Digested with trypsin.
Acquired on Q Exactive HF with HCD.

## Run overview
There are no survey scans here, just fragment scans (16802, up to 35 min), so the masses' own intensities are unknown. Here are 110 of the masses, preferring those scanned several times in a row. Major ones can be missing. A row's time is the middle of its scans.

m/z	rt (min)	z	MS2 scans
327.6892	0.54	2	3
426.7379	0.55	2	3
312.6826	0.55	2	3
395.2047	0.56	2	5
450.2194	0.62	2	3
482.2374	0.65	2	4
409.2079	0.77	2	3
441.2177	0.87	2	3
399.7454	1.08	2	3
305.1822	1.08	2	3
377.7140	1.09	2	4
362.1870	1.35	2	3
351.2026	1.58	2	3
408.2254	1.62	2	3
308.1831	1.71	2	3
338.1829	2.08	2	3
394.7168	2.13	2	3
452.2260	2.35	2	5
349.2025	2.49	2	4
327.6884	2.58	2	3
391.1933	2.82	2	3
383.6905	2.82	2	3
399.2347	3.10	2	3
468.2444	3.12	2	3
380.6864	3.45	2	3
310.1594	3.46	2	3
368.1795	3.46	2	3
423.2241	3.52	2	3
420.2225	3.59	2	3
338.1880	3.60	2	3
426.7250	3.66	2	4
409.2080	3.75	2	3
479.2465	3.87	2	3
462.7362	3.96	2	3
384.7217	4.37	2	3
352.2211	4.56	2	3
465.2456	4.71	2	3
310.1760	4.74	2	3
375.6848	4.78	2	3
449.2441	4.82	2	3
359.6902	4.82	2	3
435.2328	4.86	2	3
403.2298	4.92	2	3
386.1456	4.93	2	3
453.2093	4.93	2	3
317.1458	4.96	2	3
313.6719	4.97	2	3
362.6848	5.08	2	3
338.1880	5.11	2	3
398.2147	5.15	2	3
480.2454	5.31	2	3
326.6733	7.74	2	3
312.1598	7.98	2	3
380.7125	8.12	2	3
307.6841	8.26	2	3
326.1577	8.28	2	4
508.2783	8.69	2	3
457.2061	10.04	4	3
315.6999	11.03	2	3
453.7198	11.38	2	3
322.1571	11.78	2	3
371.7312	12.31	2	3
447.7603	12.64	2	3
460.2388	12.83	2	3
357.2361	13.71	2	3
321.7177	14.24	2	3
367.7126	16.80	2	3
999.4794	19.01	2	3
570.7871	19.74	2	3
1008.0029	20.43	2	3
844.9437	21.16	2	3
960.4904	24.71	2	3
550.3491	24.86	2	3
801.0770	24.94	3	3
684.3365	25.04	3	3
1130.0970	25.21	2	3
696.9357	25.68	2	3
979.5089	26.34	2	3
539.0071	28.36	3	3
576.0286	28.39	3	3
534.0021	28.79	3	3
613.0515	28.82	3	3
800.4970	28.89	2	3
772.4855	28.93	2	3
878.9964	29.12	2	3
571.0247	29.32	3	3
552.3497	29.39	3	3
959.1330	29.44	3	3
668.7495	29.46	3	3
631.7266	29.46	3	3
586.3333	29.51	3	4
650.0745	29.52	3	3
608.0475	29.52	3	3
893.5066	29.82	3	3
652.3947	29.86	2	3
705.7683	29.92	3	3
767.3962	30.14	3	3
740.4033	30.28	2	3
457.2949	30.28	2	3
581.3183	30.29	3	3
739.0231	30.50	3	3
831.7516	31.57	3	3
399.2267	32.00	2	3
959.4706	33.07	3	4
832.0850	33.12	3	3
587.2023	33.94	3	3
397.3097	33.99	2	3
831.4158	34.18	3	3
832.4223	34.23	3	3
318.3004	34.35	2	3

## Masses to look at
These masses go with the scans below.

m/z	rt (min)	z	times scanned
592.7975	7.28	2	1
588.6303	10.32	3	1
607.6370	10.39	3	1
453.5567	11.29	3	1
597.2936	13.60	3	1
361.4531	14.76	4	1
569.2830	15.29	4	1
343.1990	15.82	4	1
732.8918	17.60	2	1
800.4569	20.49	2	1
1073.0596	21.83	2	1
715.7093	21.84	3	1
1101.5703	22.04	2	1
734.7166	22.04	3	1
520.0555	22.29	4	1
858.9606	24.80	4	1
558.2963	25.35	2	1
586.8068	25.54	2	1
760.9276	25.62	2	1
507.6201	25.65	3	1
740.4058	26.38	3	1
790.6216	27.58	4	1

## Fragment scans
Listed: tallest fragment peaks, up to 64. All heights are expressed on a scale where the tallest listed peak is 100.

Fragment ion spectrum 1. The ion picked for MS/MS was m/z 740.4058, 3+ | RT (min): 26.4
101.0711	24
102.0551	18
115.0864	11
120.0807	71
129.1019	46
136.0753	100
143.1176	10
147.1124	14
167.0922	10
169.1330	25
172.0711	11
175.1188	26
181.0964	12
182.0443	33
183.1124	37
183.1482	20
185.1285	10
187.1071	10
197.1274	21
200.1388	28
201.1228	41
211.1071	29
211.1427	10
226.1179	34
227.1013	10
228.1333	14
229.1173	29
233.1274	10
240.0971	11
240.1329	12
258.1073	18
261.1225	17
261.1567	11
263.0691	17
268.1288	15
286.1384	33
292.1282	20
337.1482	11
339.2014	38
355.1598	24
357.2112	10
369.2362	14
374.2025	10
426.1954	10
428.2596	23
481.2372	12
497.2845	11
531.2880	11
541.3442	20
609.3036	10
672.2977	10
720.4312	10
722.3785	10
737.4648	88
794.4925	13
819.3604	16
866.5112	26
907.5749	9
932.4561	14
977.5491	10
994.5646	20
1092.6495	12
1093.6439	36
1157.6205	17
Ranked matches:
1. QVGNVELPQEAFLAILH(cam)VGK (unlikely, 35%)
Assignments: 101.0711 is a1; 102.0551 is E immonium; 120.0807 is F immonium; 129.1019 is y1-H2O; 147.1124 is y1; 187.1071 is y2-NH3; 200.1388 is a2; 211.1071 is b2-NH3; 228.1333 is b2; 268.1288 is b3-NH3; 481.2372 is b5-NH3; 497.2845 is y4; 609.3036 is b6-H2O; 722.3785 is b7-H2O; 794.4925 is y7; 907.5749 is y8

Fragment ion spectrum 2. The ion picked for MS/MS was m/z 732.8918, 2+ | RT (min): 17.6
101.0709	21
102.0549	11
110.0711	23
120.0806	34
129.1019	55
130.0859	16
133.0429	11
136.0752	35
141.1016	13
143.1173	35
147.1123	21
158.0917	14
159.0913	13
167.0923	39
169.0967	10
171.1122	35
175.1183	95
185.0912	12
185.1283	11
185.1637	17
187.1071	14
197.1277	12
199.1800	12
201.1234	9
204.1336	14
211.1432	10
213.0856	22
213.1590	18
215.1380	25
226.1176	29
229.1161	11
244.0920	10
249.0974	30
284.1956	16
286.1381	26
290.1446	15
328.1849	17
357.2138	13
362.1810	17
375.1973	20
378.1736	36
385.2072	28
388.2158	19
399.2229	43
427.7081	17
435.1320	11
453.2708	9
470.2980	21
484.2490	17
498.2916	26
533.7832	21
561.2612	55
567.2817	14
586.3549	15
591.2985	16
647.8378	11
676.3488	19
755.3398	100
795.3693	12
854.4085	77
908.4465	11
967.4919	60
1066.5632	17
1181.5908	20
Ranked matches:
1. LGLDVLVH(cam)GEAER (likely, 75%)
Assignments: 102.0549 is E immonium; 110.0711 is H immonium; 143.1173 is a2; 158.0917 is y1-NH3; 171.1122 is b2; 175.1183 is y1; 185.1637 is internal VL-CO; 201.1234 is internal LD-CO; 213.1590 is internal VL; 229.1161 is internal LD; 284.1956 is b3; 286.1381 is internal GLD; 328.1849 is internal LDV; 375.1973 is y3; 378.1736 is y6^2; 385.2072 is internal GLDV; 399.2229 is b4; 427.7081 is y7^2; 470.2980 is a5; 484.2490 is y8^2; 498.2916 is b5; 533.7832 is y9^2; 561.2612 is y5; 591.2985 is y10^2; 647.8378 is y11^2; 676.3488 is y12^2; 755.3398 is y6; 854.4085 is y7; 967.4919 is y8; 1066.5632 is y9; 1181.5908 is y10

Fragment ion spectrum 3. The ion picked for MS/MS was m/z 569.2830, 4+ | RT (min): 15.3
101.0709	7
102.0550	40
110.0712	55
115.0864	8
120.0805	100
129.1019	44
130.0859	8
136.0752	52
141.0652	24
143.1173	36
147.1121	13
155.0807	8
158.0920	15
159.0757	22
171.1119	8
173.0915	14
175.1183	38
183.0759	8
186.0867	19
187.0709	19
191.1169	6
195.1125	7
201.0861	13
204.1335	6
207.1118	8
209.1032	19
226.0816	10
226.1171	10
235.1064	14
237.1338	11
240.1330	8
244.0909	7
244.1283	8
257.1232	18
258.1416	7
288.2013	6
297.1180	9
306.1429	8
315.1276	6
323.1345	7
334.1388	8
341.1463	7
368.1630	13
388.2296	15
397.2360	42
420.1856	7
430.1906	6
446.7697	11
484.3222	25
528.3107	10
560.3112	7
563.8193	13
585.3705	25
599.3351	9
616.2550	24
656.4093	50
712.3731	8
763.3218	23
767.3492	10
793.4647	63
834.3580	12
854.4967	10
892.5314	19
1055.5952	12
Ranked matches:
1. ADDKGEFAENAAYVHATPVIR (confident, 99%)
Assignments: 102.0550 is E immonium; 110.0712 is H immonium; 120.0805 is F immonium; 136.0752 is Y immonium; 155.0807 is internal AT-H2O; 158.0920 is y1-NH3; 159.0757 is a2; 173.0915 is internal AT; 175.1183 is y1; 183.0759 is internal AE-H2O; 186.0867 is internal NA; 187.0709 is b2; 201.0861 is internal AE; 209.1032 is internal HA; 226.0816 is internal EN-H2O; 235.1064 is b5-H2O^2; 237.1338 is internal VH; 244.0909 is internal EN; 244.1283 is internal DK; 257.1232 is internal NAA; 288.2013 is y2; 297.1180 is internal AEN-H2O; 306.1429 is internal AAY; 315.1276 is internal AEN; 334.1388 is internal GEF; 388.2296 is y7-H2O^2; 397.2360 is y7^2; 420.1856 is internal NAAY; 430.1906 is b4; 446.7697 is y8^2; 484.3222 is y4; 563.8193 is y10^2; 585.3705 is y5; 599.3351 is y11^2; 616.2550 is b6; 656.4093 is y6; 712.3731 is y13-NH3^2; 763.3218 is b7; 793.4647 is y7; 834.3580 is b8; 892.5314 is y8; 1055.5952 is y9

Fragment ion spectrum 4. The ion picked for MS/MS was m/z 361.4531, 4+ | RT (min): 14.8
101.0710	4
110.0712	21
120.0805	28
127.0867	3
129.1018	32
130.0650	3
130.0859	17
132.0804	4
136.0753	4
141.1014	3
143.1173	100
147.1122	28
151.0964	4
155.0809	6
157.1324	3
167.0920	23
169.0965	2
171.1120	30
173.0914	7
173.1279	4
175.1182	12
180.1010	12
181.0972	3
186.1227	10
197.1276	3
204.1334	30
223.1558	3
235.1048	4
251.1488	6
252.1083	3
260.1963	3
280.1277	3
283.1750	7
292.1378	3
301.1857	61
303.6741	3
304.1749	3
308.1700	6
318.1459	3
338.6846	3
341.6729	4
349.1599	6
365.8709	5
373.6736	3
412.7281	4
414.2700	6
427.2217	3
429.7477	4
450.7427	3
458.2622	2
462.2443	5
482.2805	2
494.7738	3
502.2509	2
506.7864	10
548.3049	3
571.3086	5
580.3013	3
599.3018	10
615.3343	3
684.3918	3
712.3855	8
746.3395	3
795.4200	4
Ranked matches:
1. IGIM(ox)PGHIH(cam)LPGK (possible, 40%)
2. IGIM(ox)PGH(cam)IHLPGK (unlikely, 35%)
The site of the modification is ambiguous.
Assignments for the first candidate: 110.0712 is H immonium; 127.0867 is internal PG-CO; 129.1018 is y1-H2O; 130.0859 is y1-NH3; 143.1173 is a2; 147.1122 is y1; 151.0964 is y3^2; 155.0809 is internal PG; 171.1120 is b2; 186.1227 is y2-H2O; 204.1334 is y2; 223.1558 is internal HI-CO; 251.1488 is internal HI; 283.1750 is y3-H2O; 292.1378 is internal PGH; 301.1857 is y3; 308.1700 is internal IH(cam); 318.1459 is internal GIM(ox); 414.2700 is y4; 429.7477 is y7^2; 458.2622 is y8^2; 462.2443 is internal H(cam)LPG; 502.2509 is internal GHIH(cam); 506.7864 is y9^2; 548.3049 is y10-CH4SO^2; 580.3013 is y10^2; 599.3018 is internal PGHIH(cam); 712.3855 is internal PGHIH(cam)L

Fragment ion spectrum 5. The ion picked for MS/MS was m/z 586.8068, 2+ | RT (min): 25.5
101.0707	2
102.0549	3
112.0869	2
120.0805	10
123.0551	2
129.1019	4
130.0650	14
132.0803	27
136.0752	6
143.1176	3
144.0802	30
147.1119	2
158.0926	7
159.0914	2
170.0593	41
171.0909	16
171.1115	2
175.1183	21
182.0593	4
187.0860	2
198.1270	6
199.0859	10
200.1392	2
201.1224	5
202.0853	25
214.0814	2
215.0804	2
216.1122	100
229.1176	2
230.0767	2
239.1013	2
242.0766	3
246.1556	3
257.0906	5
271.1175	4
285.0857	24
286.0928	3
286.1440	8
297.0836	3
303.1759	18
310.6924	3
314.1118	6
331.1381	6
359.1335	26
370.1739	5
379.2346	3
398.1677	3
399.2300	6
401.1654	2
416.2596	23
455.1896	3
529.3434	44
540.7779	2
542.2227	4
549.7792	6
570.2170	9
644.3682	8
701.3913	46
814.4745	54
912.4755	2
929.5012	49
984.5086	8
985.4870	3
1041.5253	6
Ranked matches:
1. (cam)-WDLGDILGAR (probable, 90%)
Assignments: 112.0869 is R-NH3 immonium; 143.1176 is internal LG-CO; 158.0926 is y1-NH3; 159.0914 is W immonium; 171.1115 is internal LG; 175.1183 is y1; 201.1224 is internal DL-CO; 216.1122 is a1; 229.1176 is internal DL; 246.1556 is y2; 303.1759 is y3; 331.1381 is a2; 359.1335 is b2; 399.2300 is y4-NH3; 401.1654 is internal DLGD; 416.2596 is y4; 529.3434 is y5; 644.3682 is y6; 701.3913 is y7; 814.4745 is y8; 912.4755 is y9-NH3; 929.5012 is y9

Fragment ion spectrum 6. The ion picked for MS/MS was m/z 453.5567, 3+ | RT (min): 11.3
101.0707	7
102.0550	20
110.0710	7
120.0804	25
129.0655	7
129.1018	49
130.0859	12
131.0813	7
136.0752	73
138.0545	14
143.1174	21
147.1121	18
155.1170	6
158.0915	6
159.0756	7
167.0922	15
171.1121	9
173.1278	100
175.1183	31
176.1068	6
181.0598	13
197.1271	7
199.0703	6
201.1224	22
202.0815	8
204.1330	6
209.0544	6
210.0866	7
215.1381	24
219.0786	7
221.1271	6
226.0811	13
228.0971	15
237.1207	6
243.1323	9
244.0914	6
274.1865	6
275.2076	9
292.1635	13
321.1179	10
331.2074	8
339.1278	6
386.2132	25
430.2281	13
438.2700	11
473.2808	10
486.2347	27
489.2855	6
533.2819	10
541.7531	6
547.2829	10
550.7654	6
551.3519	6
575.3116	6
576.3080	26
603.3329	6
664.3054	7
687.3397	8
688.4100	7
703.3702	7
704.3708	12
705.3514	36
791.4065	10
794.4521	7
Ranked matches:
1. ENGTYNEIYKK (confident, 99%)
Assignments: 102.0550 is a1; 129.1018 is y1-H2O; 130.0859 is y1-NH3; 136.0752 is Y immonium; 147.1121 is y1; 226.0811 is b2-H2O; 244.0914 is b2; 275.2076 is y2; 438.2700 is y3; 551.3519 is y4

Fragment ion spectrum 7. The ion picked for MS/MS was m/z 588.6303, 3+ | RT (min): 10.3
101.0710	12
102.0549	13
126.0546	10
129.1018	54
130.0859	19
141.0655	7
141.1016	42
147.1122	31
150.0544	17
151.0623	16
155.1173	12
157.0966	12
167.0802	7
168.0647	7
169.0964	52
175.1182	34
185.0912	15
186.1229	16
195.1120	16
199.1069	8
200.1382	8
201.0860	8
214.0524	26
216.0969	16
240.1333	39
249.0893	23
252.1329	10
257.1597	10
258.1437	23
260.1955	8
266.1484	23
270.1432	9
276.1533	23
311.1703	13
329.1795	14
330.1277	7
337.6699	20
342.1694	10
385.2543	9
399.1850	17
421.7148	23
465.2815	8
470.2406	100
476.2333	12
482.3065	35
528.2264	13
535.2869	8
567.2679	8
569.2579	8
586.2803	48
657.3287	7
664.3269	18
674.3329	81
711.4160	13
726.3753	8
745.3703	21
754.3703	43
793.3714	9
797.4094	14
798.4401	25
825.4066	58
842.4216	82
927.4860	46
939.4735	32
Ranked matches:
1. KQEEAPAAPPAPTAEEK (confident, 99%)
Assignments: 101.0710 is Q immonium; 102.0549 is E immonium; 129.1018 is y1-H2O; 130.0859 is y1-NH3; 141.1016 is internal AP-CO; 147.1122 is y1; 169.0964 is internal AP; 185.0912 is b3-NH3^2; 195.1120 is internal PP; 199.1069 is internal PT; 201.0860 is internal EA; 240.1333 is b2-NH3; 252.1329 is internal APT-H2O; 257.1597 is b2; 258.1437 is y2-H2O; 266.1484 is internal APP; 270.1432 is internal APT; 276.1533 is y2; 311.1703 is internal APAA; 330.1277 is internal EEA; 337.6699 is y6^2; 342.1694 is b6^2; 399.1850 is internal PTAE; 421.7148 is y8^2; 470.2406 is y9^2; 476.2333 is y4; 528.2264 is internal PTAEE; 535.2869 is internal PPAPTA; 569.2579 is b5-NH3; 586.2803 is b5; 674.3329 is y6; 726.3753 is a7; 745.3703 is y7; 754.3703 is b7; 797.4094 is a8; 825.4066 is b8; 842.4216 is y8; 939.4735 is y9

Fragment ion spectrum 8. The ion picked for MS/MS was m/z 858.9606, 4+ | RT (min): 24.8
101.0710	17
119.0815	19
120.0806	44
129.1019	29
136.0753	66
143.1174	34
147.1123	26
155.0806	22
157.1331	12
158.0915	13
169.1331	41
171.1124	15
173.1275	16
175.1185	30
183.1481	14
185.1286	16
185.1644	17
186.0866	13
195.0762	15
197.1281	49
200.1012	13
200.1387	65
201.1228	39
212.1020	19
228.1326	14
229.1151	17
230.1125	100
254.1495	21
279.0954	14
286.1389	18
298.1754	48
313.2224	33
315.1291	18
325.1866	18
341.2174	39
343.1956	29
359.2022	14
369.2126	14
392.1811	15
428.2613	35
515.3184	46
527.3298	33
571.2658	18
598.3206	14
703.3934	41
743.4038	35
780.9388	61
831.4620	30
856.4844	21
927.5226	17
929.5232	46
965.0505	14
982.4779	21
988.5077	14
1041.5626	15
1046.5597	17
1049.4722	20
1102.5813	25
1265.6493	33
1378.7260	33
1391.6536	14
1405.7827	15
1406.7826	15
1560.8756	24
Ranked matches:
1. TQLPSGSELSLYDIAPVTPGVAVDLSH(cam)IPTAVK (unlikely, 30%)
Assignments: 101.0710 is Q immonium; 129.1019 is y1-H2O; 136.0753 is Y immonium; 147.1123 is y1; 201.1228 is y4-NH3^2; 212.1020 is b2-H2O; 228.1326 is internal GVA; 230.1125 is b2; 254.1495 is internal PGV; 286.1389 is internal AVD; 298.1754 is internal LPS; 325.1866 is b3-H2O; 343.1956 is b3; 369.2126 is internal APVT; 392.1811 is internal LYD; 515.3184 is y5; 780.9388 is y15^2; 831.4620 is y16^2; 929.5232 is y18^2; 965.0505 is y19^2; 982.4779 is b10-H2O; 1391.6536 is b13; 1406.7826 is y13; 1560.8756 is y15

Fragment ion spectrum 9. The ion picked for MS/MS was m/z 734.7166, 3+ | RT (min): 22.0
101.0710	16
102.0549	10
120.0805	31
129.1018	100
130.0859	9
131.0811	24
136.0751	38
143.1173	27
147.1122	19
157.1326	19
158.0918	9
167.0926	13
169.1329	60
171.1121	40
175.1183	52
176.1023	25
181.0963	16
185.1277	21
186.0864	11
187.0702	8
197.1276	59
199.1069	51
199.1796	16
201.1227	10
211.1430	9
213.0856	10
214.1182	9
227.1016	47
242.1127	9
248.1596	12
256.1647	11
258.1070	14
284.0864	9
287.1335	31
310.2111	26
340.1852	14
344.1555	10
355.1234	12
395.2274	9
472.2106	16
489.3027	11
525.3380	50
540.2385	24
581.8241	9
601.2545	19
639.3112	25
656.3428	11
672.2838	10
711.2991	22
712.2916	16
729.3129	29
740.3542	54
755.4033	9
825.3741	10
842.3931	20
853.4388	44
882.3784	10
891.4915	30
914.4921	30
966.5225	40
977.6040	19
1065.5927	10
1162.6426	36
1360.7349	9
Ranked matches:
1. (cam)-TQGQEAGLPTPVIITVYSDR (possible, 55%)
Assignments: 101.0710 is Q immonium; 102.0549 is E immonium; 131.0811 is a1; 136.0751 is Y immonium; 158.0918 is y1-NH3; 175.1183 is y1; 258.1070 is internal EAG; 287.1335 is b2; 310.2111 is internal PVI; 344.1555 is b3; 395.2274 is internal PTPV; 472.2106 is b4; 540.2385 is y4; 581.8241 is y10^2; 601.2545 is b5; 639.3112 is y5; 711.2991 is b7-H2O; 712.2916 is b7-NH3; 729.3129 is b7; 740.3542 is y6; 825.3741 is b8-NH3; 842.3931 is b8; 853.4388 is y7; 966.5225 is y8; 1065.5927 is y9; 1162.6426 is y10; 1360.7349 is y12

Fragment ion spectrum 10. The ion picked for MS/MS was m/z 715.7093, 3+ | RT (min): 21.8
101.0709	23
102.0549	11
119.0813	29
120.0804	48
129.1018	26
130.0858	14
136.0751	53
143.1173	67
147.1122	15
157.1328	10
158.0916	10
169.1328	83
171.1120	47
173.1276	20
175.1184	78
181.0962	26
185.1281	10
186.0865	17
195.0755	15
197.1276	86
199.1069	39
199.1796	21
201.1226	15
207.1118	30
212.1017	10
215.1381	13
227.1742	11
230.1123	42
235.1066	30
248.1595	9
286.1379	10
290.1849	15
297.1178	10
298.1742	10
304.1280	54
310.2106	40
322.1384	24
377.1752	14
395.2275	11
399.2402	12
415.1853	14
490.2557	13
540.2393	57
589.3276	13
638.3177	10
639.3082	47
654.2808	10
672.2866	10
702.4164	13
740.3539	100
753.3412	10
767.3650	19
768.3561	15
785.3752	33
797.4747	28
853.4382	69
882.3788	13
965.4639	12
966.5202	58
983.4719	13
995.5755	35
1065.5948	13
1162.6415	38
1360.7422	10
Ranked matches:
1. TQGQEAGLPTPVIITVYSDR (confident, 99%)
Assignments: 101.0709 is Q immonium; 102.0549 is E immonium; 136.0751 is Y immonium; 143.1173 is internal GL-CO; 158.0916 is y1-NH3; 169.1328 is internal PV-CO; 171.1120 is internal GL; 173.1276 is internal TV-CO; 175.1184 is y1; 181.0962 is internal PT-H2O; 186.0865 is internal QG; 197.1276 is internal PV; 199.1069 is internal PT; 199.1796 is internal II-CO; 201.1226 is internal TV; 212.1017 is b2-H2O; 215.1381 is internal IT; 227.1742 is internal II; 230.1123 is b2; 298.1742 is internal TPV; 310.2106 is internal PVI; 377.1752 is y3; 395.2275 is internal PTPV; 540.2393 is y4; 639.3082 is y5; 654.2808 is b7-H2O; 672.2866 is b7; 740.3539 is y6; 767.3650 is b8-H2O; 768.3561 is b8-NH3; 785.3752 is b8; 853.4382 is y7; 965.4639 is b10-H2O; 966.5202 is y8; 983.4719 is b10; 1065.5948 is y9; 1162.6415 is y10; 1360.7422 is y12

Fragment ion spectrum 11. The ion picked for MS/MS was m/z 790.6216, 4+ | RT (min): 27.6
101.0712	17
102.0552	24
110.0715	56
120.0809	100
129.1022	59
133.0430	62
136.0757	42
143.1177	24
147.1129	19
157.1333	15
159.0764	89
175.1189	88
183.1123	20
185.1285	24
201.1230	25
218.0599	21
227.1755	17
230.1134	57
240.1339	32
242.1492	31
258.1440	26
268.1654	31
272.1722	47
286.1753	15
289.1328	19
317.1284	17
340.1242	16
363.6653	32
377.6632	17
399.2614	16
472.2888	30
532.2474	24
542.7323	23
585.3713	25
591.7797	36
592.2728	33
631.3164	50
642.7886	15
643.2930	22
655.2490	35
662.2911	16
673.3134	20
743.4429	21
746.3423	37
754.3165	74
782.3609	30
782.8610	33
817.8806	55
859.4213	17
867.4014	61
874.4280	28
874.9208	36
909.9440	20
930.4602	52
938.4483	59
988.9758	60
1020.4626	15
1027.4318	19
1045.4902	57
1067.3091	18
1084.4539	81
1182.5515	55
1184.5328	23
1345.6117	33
Ranked matches:
1. DSHPM(ox)AVLC(cam)GVTGALAAFYHDALDVNNER (confident, 99%)
Assignments: 102.0552 is E immonium; 110.0715 is H immonium; 120.0809 is F immonium; 133.0430 is C(cam) immonium; 136.0757 is Y immonium; 157.1333 is internal AL-CO; 159.0764 is internal TG; 175.1189 is y1; 183.1123 is internal VT-H2O; 185.1285 is internal AL; 201.1230 is internal VT; 218.0599 is internal C(cam)G; 230.1134 is internal TGA; 240.1339 is internal GVT-H2O; 242.1492 is internal GAL; 258.1440 is internal GVT; 317.1284 is internal C(cam)GV; 340.1242 is b3; 377.6632 is b7^2; 532.2474 is y4; 542.7323 is b10^2; 591.7797 is y10^2; 631.3164 is y5; 642.7886 is b12^2; 643.2930 is b12^2 13C; 655.2490 is b6; 662.2911 is b13-H2O^2; 673.3134 is y11^2; 746.3423 is y6; 754.3165 is b7; 782.3609 is y13^2; 782.8610 is y13^2 13C; 817.8806 is y14^2; 859.4213 is y7; 867.4014 is b8; 874.4280 is y15^2; 909.9440 is y16^2; 930.4602 is y8; 938.4483 is y17^2; 988.9758 is y18^2; 1020.4626 is b10-CH4SO; 1027.4318 is b9; 1045.4902 is y9; 1084.4539 is b10; 1182.5515 is y10; 1345.6117 is y11
Probably mixed in: ATLLLLGM(ox)GLDEFSM(ox)SAISIPR (3+, m/z 789.75): 272.1722 is y2; 286.1753 is b3; 399.2614 is b4; 472.2888 is y4; 585.3713 is y5; 743.4429 is y7

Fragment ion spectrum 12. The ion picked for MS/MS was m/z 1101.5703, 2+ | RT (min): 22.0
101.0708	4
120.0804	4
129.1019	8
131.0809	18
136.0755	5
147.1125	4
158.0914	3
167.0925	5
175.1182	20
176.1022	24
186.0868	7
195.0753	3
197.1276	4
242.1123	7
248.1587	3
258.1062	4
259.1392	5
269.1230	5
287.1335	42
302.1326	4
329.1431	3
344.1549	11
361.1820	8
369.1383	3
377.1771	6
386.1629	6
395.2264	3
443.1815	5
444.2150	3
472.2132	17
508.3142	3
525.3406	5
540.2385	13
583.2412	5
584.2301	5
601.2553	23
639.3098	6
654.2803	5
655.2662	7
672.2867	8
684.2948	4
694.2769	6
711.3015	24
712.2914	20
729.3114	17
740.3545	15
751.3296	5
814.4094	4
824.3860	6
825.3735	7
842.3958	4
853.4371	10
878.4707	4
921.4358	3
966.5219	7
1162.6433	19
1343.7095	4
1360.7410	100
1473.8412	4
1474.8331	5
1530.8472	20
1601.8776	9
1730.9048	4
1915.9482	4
Ranked matches:
1. (cam)-TQGQEAGLPTPVIITVYSDR (unlikely, 30%)
Assignments: 101.0708 is Q immonium; 131.0809 is a1; 136.0755 is Y immonium; 158.0914 is y1-NH3; 175.1182 is y1; 186.0868 is internal QG; 197.1276 is internal PV; 258.1062 is internal QE; 259.1392 is a2; 269.1230 is b2-H2O; 287.1335 is b2; 329.1431 is internal QEA; 344.1549 is b3; 377.1771 is y3; 386.1629 is internal GQEA; 395.2264 is internal PTPV; 444.2150 is a4; 472.2132 is b4; 508.3142 is internal PTPVI; 540.2385 is y4; 583.2412 is b5-H2O; 584.2301 is b5-NH3; 601.2553 is b5; 639.3098 is y5; 654.2803 is b6-H2O; 655.2662 is b6-NH3; 672.2867 is b6; 711.3015 is b7-H2O; 712.2914 is b7-NH3; 729.3114 is b7; 740.3545 is y6; 824.3860 is b8-H2O; 825.3735 is b8-NH3; 842.3958 is b8; 853.4371 is y7; 921.4358 is b9-H2O; 966.5219 is y8; 1162.6433 is y10; 1343.7095 is y12-NH3; 1360.7410 is y12; 1530.8472 is y14; 1601.8776 is y15

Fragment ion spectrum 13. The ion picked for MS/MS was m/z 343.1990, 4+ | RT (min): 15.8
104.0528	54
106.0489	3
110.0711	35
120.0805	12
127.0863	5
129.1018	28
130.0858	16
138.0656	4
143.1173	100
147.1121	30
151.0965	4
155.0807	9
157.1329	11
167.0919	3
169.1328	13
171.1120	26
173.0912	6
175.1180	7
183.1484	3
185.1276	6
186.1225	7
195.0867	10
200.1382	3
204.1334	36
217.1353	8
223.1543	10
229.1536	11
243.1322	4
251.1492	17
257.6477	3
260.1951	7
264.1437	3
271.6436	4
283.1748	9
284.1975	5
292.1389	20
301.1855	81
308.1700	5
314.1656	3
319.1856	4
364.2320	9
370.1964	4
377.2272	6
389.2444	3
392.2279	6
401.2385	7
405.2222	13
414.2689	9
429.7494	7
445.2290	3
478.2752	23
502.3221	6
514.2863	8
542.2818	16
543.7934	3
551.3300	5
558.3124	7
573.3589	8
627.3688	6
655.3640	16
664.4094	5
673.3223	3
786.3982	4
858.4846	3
Ranked matches:
1. IGIMPGHIHLPGK (confident, 99%)
Assignments: 104.0528 is M immonium; 110.0711 is H immonium; 127.0863 is internal PG-CO; 129.1018 is y1-H2O; 130.0858 is y1-NH3; 143.1173 is a2; 147.1121 is y1; 151.0965 is y3^2; 155.0807 is internal PG; 167.0919 is internal GH-CO; 171.1120 is b2; 186.1225 is y2-H2O; 195.0867 is internal GH; 204.1334 is y2; 223.1543 is internal HI-CO; 251.1492 is internal HI; 283.1748 is y3-H2O; 284.1975 is b3; 292.1389 is internal PGH; 301.1855 is y3; 308.1700 is internal GHI; 319.1856 is y9^3; 364.2320 is internal IHL; 401.2385 is y7^2; 405.2222 is internal PGHI; 414.2689 is y4; 429.7494 is y8^2; 445.2290 is internal GHIH; 478.2752 is y9^2; 542.2818 is internal PGHIH; 543.7934 is y10^2; 551.3300 is y5; 655.3640 is internal PGHIHL; 664.4094 is y6; 858.4846 is y8

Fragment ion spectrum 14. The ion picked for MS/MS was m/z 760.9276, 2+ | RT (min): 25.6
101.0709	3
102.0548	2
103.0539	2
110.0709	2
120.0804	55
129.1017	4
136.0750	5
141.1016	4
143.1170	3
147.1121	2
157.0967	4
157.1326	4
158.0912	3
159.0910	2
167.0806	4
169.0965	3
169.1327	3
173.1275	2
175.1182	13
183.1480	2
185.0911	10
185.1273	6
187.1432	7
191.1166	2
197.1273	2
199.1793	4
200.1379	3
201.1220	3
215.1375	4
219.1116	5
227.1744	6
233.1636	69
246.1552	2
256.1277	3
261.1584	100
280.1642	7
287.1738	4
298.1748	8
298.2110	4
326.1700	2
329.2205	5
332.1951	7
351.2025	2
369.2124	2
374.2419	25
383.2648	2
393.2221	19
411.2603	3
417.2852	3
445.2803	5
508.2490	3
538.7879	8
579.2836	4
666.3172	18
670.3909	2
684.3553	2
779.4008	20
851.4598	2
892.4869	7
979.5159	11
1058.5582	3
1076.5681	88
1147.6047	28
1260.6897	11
Ranked matches:
1. FLIAPSILSADFAR (confident, 99%)
Assignments: 120.0804 is F immonium; 141.1016 is internal AP-CO; 157.0967 is internal PS-CO; 157.1326 is internal IA-CO; 158.0912 is y1-NH3; 167.0806 is internal PS-H2O; 169.0965 is internal AP; 173.1275 is internal SI-CO; 175.1182 is y1; 185.0911 is internal PS; 185.1273 is internal IA; 191.1166 is internal FA-CO; 199.1793 is internal LI-CO; 201.1220 is internal SI; 219.1116 is internal FA; 227.1744 is internal LI; 233.1636 is a2; 246.1552 is y2; 256.1277 is internal APS; 261.1584 is b2; 280.1642 is internal PSI-H2O; 298.1748 is internal PSI; 298.2110 is internal LIA; 369.2124 is internal IAPS; 374.2419 is b3; 393.2221 is y3; 411.2603 is internal PSIL; 417.2852 is a4; 445.2803 is b4; 508.2490 is y4; 538.7879 is y10^2; 579.2836 is y5; 666.3172 is y6; 779.4008 is y7; 892.4869 is y8; 979.5159 is y9; 1058.5582 is y10-H2O; 1076.5681 is y10; 1147.6047 is y11; 1260.6897 is y12

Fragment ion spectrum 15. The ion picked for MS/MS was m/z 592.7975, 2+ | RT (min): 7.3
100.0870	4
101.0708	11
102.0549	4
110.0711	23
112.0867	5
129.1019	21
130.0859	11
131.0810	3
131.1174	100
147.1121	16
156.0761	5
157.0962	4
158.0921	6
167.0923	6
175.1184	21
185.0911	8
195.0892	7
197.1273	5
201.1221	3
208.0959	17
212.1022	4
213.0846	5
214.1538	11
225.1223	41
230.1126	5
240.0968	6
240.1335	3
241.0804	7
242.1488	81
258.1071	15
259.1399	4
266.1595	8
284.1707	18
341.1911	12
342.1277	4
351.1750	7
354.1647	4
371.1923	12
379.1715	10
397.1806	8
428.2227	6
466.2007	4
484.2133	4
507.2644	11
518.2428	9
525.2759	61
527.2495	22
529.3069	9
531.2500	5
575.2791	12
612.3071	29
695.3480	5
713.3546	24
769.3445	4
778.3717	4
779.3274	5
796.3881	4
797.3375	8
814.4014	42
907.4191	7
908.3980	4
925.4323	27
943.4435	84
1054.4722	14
Ranked matches:
1. LQETTSPSGHK (confident, 99%)
Assignments: 101.0708 is Q immonium; 102.0549 is E immonium; 110.0711 is H immonium; 129.1019 is y1-H2O; 130.0859 is y1-NH3; 147.1121 is y1; 157.0962 is internal SP-CO; 185.0911 is internal SP; 214.1538 is a2; 225.1223 is b2-NH3; 230.1126 is internal QE-CO; 240.0968 is internal QE-H2O; 242.1488 is b2; 258.1071 is internal QE; 266.1595 is y2-H2O; 284.1707 is y2; 341.1911 is y3; 354.1647 is b3-NH3; 371.1923 is b3; 379.1715 is internal PSGH; 428.2227 is y4; 507.2644 is y5-H2O; 525.2759 is y5; 527.2495 is y10-H2O^2; 612.3071 is y6; 695.3480 is y7-H2O; 713.3546 is y7; 796.3881 is y8-H2O; 814.4014 is y8; 925.4323 is y9-H2O; 943.4435 is y9; 1054.4722 is y10-NH3

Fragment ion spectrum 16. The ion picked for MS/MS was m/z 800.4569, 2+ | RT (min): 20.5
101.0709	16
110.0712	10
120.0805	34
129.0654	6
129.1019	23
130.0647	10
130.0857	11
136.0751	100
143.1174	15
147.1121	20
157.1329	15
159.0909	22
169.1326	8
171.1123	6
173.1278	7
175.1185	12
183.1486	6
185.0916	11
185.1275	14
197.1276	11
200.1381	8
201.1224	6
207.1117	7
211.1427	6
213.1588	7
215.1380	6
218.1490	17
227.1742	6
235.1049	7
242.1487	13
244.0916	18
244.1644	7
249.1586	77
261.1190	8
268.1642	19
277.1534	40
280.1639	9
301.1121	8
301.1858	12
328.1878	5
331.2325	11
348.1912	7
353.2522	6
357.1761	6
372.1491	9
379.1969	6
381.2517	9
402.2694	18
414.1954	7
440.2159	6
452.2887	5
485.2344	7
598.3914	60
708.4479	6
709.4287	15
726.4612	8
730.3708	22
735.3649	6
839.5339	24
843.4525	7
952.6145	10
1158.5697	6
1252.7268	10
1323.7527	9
Ranked matches:
1. LYAGDQLLQPVALAK (confident, 99%)
Assignments: 101.0709 is Q immonium; 129.0654 is internal AG; 129.1019 is y1-H2O; 130.0857 is y1-NH3; 136.0751 is Y immonium; 143.1174 is internal VA-CO; 147.1121 is y1; 157.1329 is internal AL-CO; 169.1326 is internal PV-CO; 171.1123 is internal VA; 185.1275 is internal AL; 197.1276 is internal PV; 200.1381 is y2-H2O; 201.1224 is y2-NH3; 207.1117 is internal YA-CO; 218.1490 is y2; 227.1742 is internal LL; 235.1049 is internal YA; 242.1487 is internal QL; 244.0916 is internal DQ; 249.1586 is a2; 268.1642 is internal PVA; 277.1534 is b2; 301.1121 is internal GDQ; 331.2325 is y3; 348.1912 is b3; 357.1761 is internal DQL; 372.1491 is internal AGDQ; 402.2694 is y4; 414.1954 is internal GDQL; 598.3914 is y6; 709.4287 is y7-NH3; 839.5339 is y8; 952.6145 is y9; 1252.7268 is y12; 1323.7527 is y13

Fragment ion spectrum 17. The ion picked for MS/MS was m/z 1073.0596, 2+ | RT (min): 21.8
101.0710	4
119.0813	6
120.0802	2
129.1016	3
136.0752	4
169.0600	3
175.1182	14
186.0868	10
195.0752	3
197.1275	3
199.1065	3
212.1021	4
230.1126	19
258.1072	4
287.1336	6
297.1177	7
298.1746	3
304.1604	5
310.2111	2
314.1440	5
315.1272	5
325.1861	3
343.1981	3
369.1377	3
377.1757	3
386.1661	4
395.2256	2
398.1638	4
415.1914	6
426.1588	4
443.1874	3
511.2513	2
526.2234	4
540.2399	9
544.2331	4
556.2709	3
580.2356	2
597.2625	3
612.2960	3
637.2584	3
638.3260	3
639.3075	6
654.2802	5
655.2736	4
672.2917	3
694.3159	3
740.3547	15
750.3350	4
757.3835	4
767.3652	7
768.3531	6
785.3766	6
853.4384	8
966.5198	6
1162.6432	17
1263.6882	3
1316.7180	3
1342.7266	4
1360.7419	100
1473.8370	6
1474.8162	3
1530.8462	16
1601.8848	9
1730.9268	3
Same neutral mass as scan 10, at another charge and at about the same time. The peaks in common include scan 10's y3, y4, y5, y6, y7, y8, y10 and y12.
Ranked matches:
1. TQGQEAGLPTPVIITVYSDR (confident, 99%)
Assignments: 101.0710 is Q immonium; 136.0752 is Y immonium; 175.1182 is y1; 186.0868 is internal QG; 197.1275 is internal PV; 199.1065 is internal PT; 212.1021 is b2-H2O; 230.1126 is b2; 258.1072 is internal QE; 287.1336 is b3; 297.1177 is internal GQE-H2O; 298.1746 is internal TPV; 310.2111 is internal PVI; 314.1440 is internal QGQ; 315.1272 is internal GQE; 377.1757 is y3; 386.1661 is internal GQEA; 395.2256 is internal PTPV; 398.1638 is b4-NH3; 415.1914 is b4; 443.1874 is internal QGQE; 526.2234 is b5-H2O; 540.2399 is y4; 544.2331 is b5; 597.2625 is b6-H2O; 639.3075 is y5; 654.2802 is b7-H2O; 672.2917 is b7; 740.3547 is y6; 757.3835 is a8; 767.3652 is b8-H2O; 768.3531 is b8-NH3; 785.3766 is b8; 853.4384 is y7; 966.5198 is y8; 1162.6432 is y10; 1263.6882 is y11; 1342.7266 is y12-H2O; 1360.7419 is y12; 1473.8370 is y13; 1530.8462 is y14; 1601.8848 is y15; 1730.9268 is y16

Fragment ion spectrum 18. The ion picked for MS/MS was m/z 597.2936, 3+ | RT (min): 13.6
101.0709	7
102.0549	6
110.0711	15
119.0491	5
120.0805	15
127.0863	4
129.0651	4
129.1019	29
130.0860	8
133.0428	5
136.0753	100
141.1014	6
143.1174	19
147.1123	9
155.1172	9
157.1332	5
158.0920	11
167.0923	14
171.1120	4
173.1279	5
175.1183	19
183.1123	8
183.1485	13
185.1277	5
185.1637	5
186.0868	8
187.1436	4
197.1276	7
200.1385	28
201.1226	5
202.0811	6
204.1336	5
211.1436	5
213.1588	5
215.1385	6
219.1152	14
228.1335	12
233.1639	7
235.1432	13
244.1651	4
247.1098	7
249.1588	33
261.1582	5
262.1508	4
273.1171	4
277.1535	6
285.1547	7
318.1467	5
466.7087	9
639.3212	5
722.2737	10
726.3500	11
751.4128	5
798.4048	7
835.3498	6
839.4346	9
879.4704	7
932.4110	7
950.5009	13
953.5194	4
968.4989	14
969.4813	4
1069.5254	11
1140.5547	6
Ranked matches: no confident match

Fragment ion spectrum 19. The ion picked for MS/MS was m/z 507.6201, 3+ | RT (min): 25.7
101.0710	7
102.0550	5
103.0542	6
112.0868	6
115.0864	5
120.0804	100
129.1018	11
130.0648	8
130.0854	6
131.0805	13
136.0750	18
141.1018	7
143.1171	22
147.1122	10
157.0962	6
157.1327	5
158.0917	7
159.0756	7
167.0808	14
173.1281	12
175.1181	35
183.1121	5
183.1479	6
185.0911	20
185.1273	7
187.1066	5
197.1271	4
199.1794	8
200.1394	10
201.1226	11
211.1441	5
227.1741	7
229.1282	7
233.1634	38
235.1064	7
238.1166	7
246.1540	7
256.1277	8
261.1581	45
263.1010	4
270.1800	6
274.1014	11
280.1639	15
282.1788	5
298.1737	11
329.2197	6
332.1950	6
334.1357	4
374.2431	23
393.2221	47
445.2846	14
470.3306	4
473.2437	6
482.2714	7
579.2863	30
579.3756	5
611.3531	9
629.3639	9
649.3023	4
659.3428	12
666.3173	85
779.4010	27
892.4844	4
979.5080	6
Same neutral mass as scan 14, in a different charge state and at about the same time. Shared peaks include scan 14's y1, y2, y3, y5, y6, y7, y8 and y9.
Ranked matches:
1. FLIAPSILSADFAR (confident, 99%)
Assignments: 112.0868 is R-NH3 immonium; 120.0804 is F immonium; 131.0805 is internal SA-CO; 157.0962 is internal PS-CO; 157.1327 is internal IA-CO; 158.0917 is y1-NH3; 159.0756 is internal SA; 167.0808 is internal PS-H2O; 173.1281 is internal SI-CO; 175.1181 is y1; 183.1121 is internal SI-H2O; 185.0911 is internal PS; 185.1273 is internal IA; 199.1794 is internal LI-CO; 201.1226 is internal SI; 227.1741 is internal LI; 229.1282 is y2-NH3; 233.1634 is a2; 235.1064 is internal DF-CO; 238.1166 is internal APS-H2O; 246.1540 is y2; 256.1277 is internal APS; 261.1581 is b2; 263.1010 is internal DF; 274.1014 is internal SAD; 280.1639 is internal PSI-H2O; 282.1788 is internal IAP; 298.1737 is internal PSI; 334.1357 is internal ADF; 374.2431 is b3; 393.2221 is y3; 579.2863 is y5; 611.3531 is b6-H2O; 629.3639 is b6; 666.3173 is y6; 779.4010 is y7; 892.4844 is y8; 979.5080 is y9

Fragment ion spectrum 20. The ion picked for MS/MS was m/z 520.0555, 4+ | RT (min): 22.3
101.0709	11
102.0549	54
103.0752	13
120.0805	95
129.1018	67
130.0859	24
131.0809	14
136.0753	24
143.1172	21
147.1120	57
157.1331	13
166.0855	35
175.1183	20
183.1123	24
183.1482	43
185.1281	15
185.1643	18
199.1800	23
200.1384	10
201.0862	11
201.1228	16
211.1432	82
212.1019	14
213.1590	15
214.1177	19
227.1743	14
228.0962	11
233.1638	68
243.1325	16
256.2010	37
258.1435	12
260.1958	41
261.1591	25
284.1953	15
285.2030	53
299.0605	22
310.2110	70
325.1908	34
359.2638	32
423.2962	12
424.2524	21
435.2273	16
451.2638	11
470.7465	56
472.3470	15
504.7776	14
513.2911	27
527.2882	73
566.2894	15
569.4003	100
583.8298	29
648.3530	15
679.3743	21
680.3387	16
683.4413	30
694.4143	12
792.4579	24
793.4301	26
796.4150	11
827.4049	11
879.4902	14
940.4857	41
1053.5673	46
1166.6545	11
Ranked matches:
1. LFKDHDLALLEVNPLVIK (confident, 99%)
Assignments: 102.0549 is E immonium; 120.0805 is F immonium; 129.1018 is y1-H2O; 130.0859 is y1-NH3; 147.1120 is y1; 157.1331 is internal LA-CO; 183.1482 is internal PL-CO; 185.1281 is internal LA; 185.1643 is internal LV-CO; 199.1800 is internal LL-CO; 211.1432 is internal PL; 212.1019 is internal NP; 213.1590 is internal LV; 214.1177 is internal VN; 227.1743 is internal LL; 233.1638 is a2; 243.1325 is internal LE; 260.1958 is y2; 261.1591 is b2; 285.2030 is y5^2; 310.2110 is internal PLV; 359.2638 is y3; 423.2962 is internal PLVI; 424.2524 is internal VNPL; 435.2273 is b7^2; 470.7465 is b8^2; 472.3470 is y4; 527.2882 is b9^2; 569.4003 is y5; 583.8298 is b10^2; 648.3530 is b11^2; 683.4413 is y6; 940.4857 is b8; 1053.5673 is b9; 1166.6545 is b10

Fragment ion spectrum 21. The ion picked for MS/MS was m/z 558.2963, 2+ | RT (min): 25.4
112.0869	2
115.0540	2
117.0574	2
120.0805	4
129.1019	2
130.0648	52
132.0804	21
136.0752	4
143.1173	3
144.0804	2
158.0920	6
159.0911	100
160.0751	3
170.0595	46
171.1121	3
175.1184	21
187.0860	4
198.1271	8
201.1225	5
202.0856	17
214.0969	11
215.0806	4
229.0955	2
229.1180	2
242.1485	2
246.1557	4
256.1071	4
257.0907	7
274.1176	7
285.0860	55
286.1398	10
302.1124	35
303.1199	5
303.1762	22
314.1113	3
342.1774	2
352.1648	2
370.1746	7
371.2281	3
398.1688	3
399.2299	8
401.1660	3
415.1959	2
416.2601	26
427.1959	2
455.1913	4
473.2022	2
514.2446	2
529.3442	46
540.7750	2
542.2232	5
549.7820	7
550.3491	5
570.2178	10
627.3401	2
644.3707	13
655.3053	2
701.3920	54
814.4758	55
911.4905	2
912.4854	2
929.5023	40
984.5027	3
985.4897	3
Relative to scan 5, the neutral mass is about 57.02 Da lighter. The peaks in common include that scan's y2, y3, y4, y5, y6, y7, y8 and y9. Moved by the same mass: scan 5's b2 to 302.1124.
Ranked matches:
1. WDLGDILGAR (confident, 99%)
Assignments: 112.0869 is R-NH3 immonium; 143.1173 is internal LG-CO; 158.0920 is y1-NH3; 159.0911 is W immonium; 171.1121 is internal LG; 175.1184 is y1; 201.1225 is internal DL-CO; 229.1180 is internal DL; 242.1485 is internal LGA; 246.1557 is y2; 274.1176 is a2; 286.1398 is internal DLG; 302.1124 is b2; 303.1762 is y3; 399.2299 is y4-NH3; 401.1660 is internal DLGD; 415.1959 is b3; 416.2601 is y4; 529.3442 is y5; 549.7820 is prec-NH3^2; 627.3401 is y6-NH3; 644.3707 is y6; 701.3920 is y7; 814.4758 is y8; 911.4905 is y9-H2O; 929.5023 is y9

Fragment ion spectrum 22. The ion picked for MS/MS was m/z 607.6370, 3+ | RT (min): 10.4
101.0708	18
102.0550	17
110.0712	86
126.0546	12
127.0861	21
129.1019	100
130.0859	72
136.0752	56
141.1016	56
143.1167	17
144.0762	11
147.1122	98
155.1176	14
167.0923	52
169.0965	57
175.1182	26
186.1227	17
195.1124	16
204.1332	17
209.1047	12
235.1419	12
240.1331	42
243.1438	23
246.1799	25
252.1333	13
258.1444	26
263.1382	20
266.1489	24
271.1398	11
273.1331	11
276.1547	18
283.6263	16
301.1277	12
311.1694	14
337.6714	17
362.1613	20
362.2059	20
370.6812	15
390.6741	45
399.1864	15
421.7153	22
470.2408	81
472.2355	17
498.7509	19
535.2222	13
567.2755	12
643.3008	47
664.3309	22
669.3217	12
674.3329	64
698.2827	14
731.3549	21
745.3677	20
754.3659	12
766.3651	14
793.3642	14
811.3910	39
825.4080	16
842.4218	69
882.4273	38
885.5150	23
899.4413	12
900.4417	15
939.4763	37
Ranked matches:
1. (cam)-KQEEAPAAPPAPTAEEK (unlikely, 30%)
2. KQE(cam)EAPAAPPAPTAEEK (unlikely, 20%)
3. KQEE(cam)APAAPPAPTAEEK (unlikely, 20%)
4. K(cam)QEEAPAAPPAPTAEEK (unlikely, 5%)
The site of the modification is ambiguous.
Assignments for the first candidate: 101.0708 is Q immonium; 102.0550 is E immonium; 129.1019 is y1-H2O; 130.0859 is y1-NH3; 147.1122 is y1; 186.1227 is b1; 240.1331 is internal APA; 258.1444 is y2-H2O; 266.1489 is internal APP; 276.1547 is y2; 311.1694 is internal APAA; 337.6714 is y6^2; 370.6812 is b6^2; 399.1864 is internal PTAE; 421.7153 is y8^2; 470.2408 is y9^2; 567.2755 is internal PAPTAE; 643.3008 is b5; 664.3309 is b13-H2O^2; 674.3329 is y6; 745.3677 is y7; 754.3659 is y15^2; 811.3910 is b7; 842.4218 is y8; 882.4273 is b8; 939.4763 is y9

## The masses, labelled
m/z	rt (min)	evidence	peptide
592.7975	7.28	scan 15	LQETTSPSGHK
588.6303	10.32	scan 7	KQEEAPAAPPAPTAEEK
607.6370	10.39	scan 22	(cam)-KQEEAPAAPPAPTAEEK (only a guess)
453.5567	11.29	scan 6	ENGTYNEIYKK
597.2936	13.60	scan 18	no label
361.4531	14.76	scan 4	IGIM(ox)PGHIH(cam)LPGK (only a guess)
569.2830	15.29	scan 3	ADDKGEFAENAAYVHATPVIR
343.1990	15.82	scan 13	IGIMPGHIHLPGK
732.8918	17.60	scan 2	LGLDVLVH(cam)GEAER (uncertain)
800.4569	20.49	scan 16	LYAGDQLLQPVALAK
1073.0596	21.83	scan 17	TQGQEAGLPTPVIITVYSDR
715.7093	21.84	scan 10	TQGQEAGLPTPVIITVYSDR
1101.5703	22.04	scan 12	(cam)-TQGQEAGLPTPVIITVYSDR (only a guess)
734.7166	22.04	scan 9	(cam)-TQGQEAGLPTPVIITVYSDR (uncertain)
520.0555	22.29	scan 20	LFKDHDLALLEVNPLVIK
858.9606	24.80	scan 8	TQLPSGSELSLYDIAPVTPGVAVDLSH(cam)IPTAVK (only a guess)
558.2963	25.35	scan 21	WDLGDILGAR
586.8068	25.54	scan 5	(cam)-WDLGDILGAR
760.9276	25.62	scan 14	FLIAPSILSADFAR
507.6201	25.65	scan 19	FLIAPSILSADFAR
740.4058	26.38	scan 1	QVGNVELPQEAFLAILH(cam)VGK (only a guess)
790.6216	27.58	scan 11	DSHPM(ox)AVLC(cam)GVTGALAAFYHDALDVNNER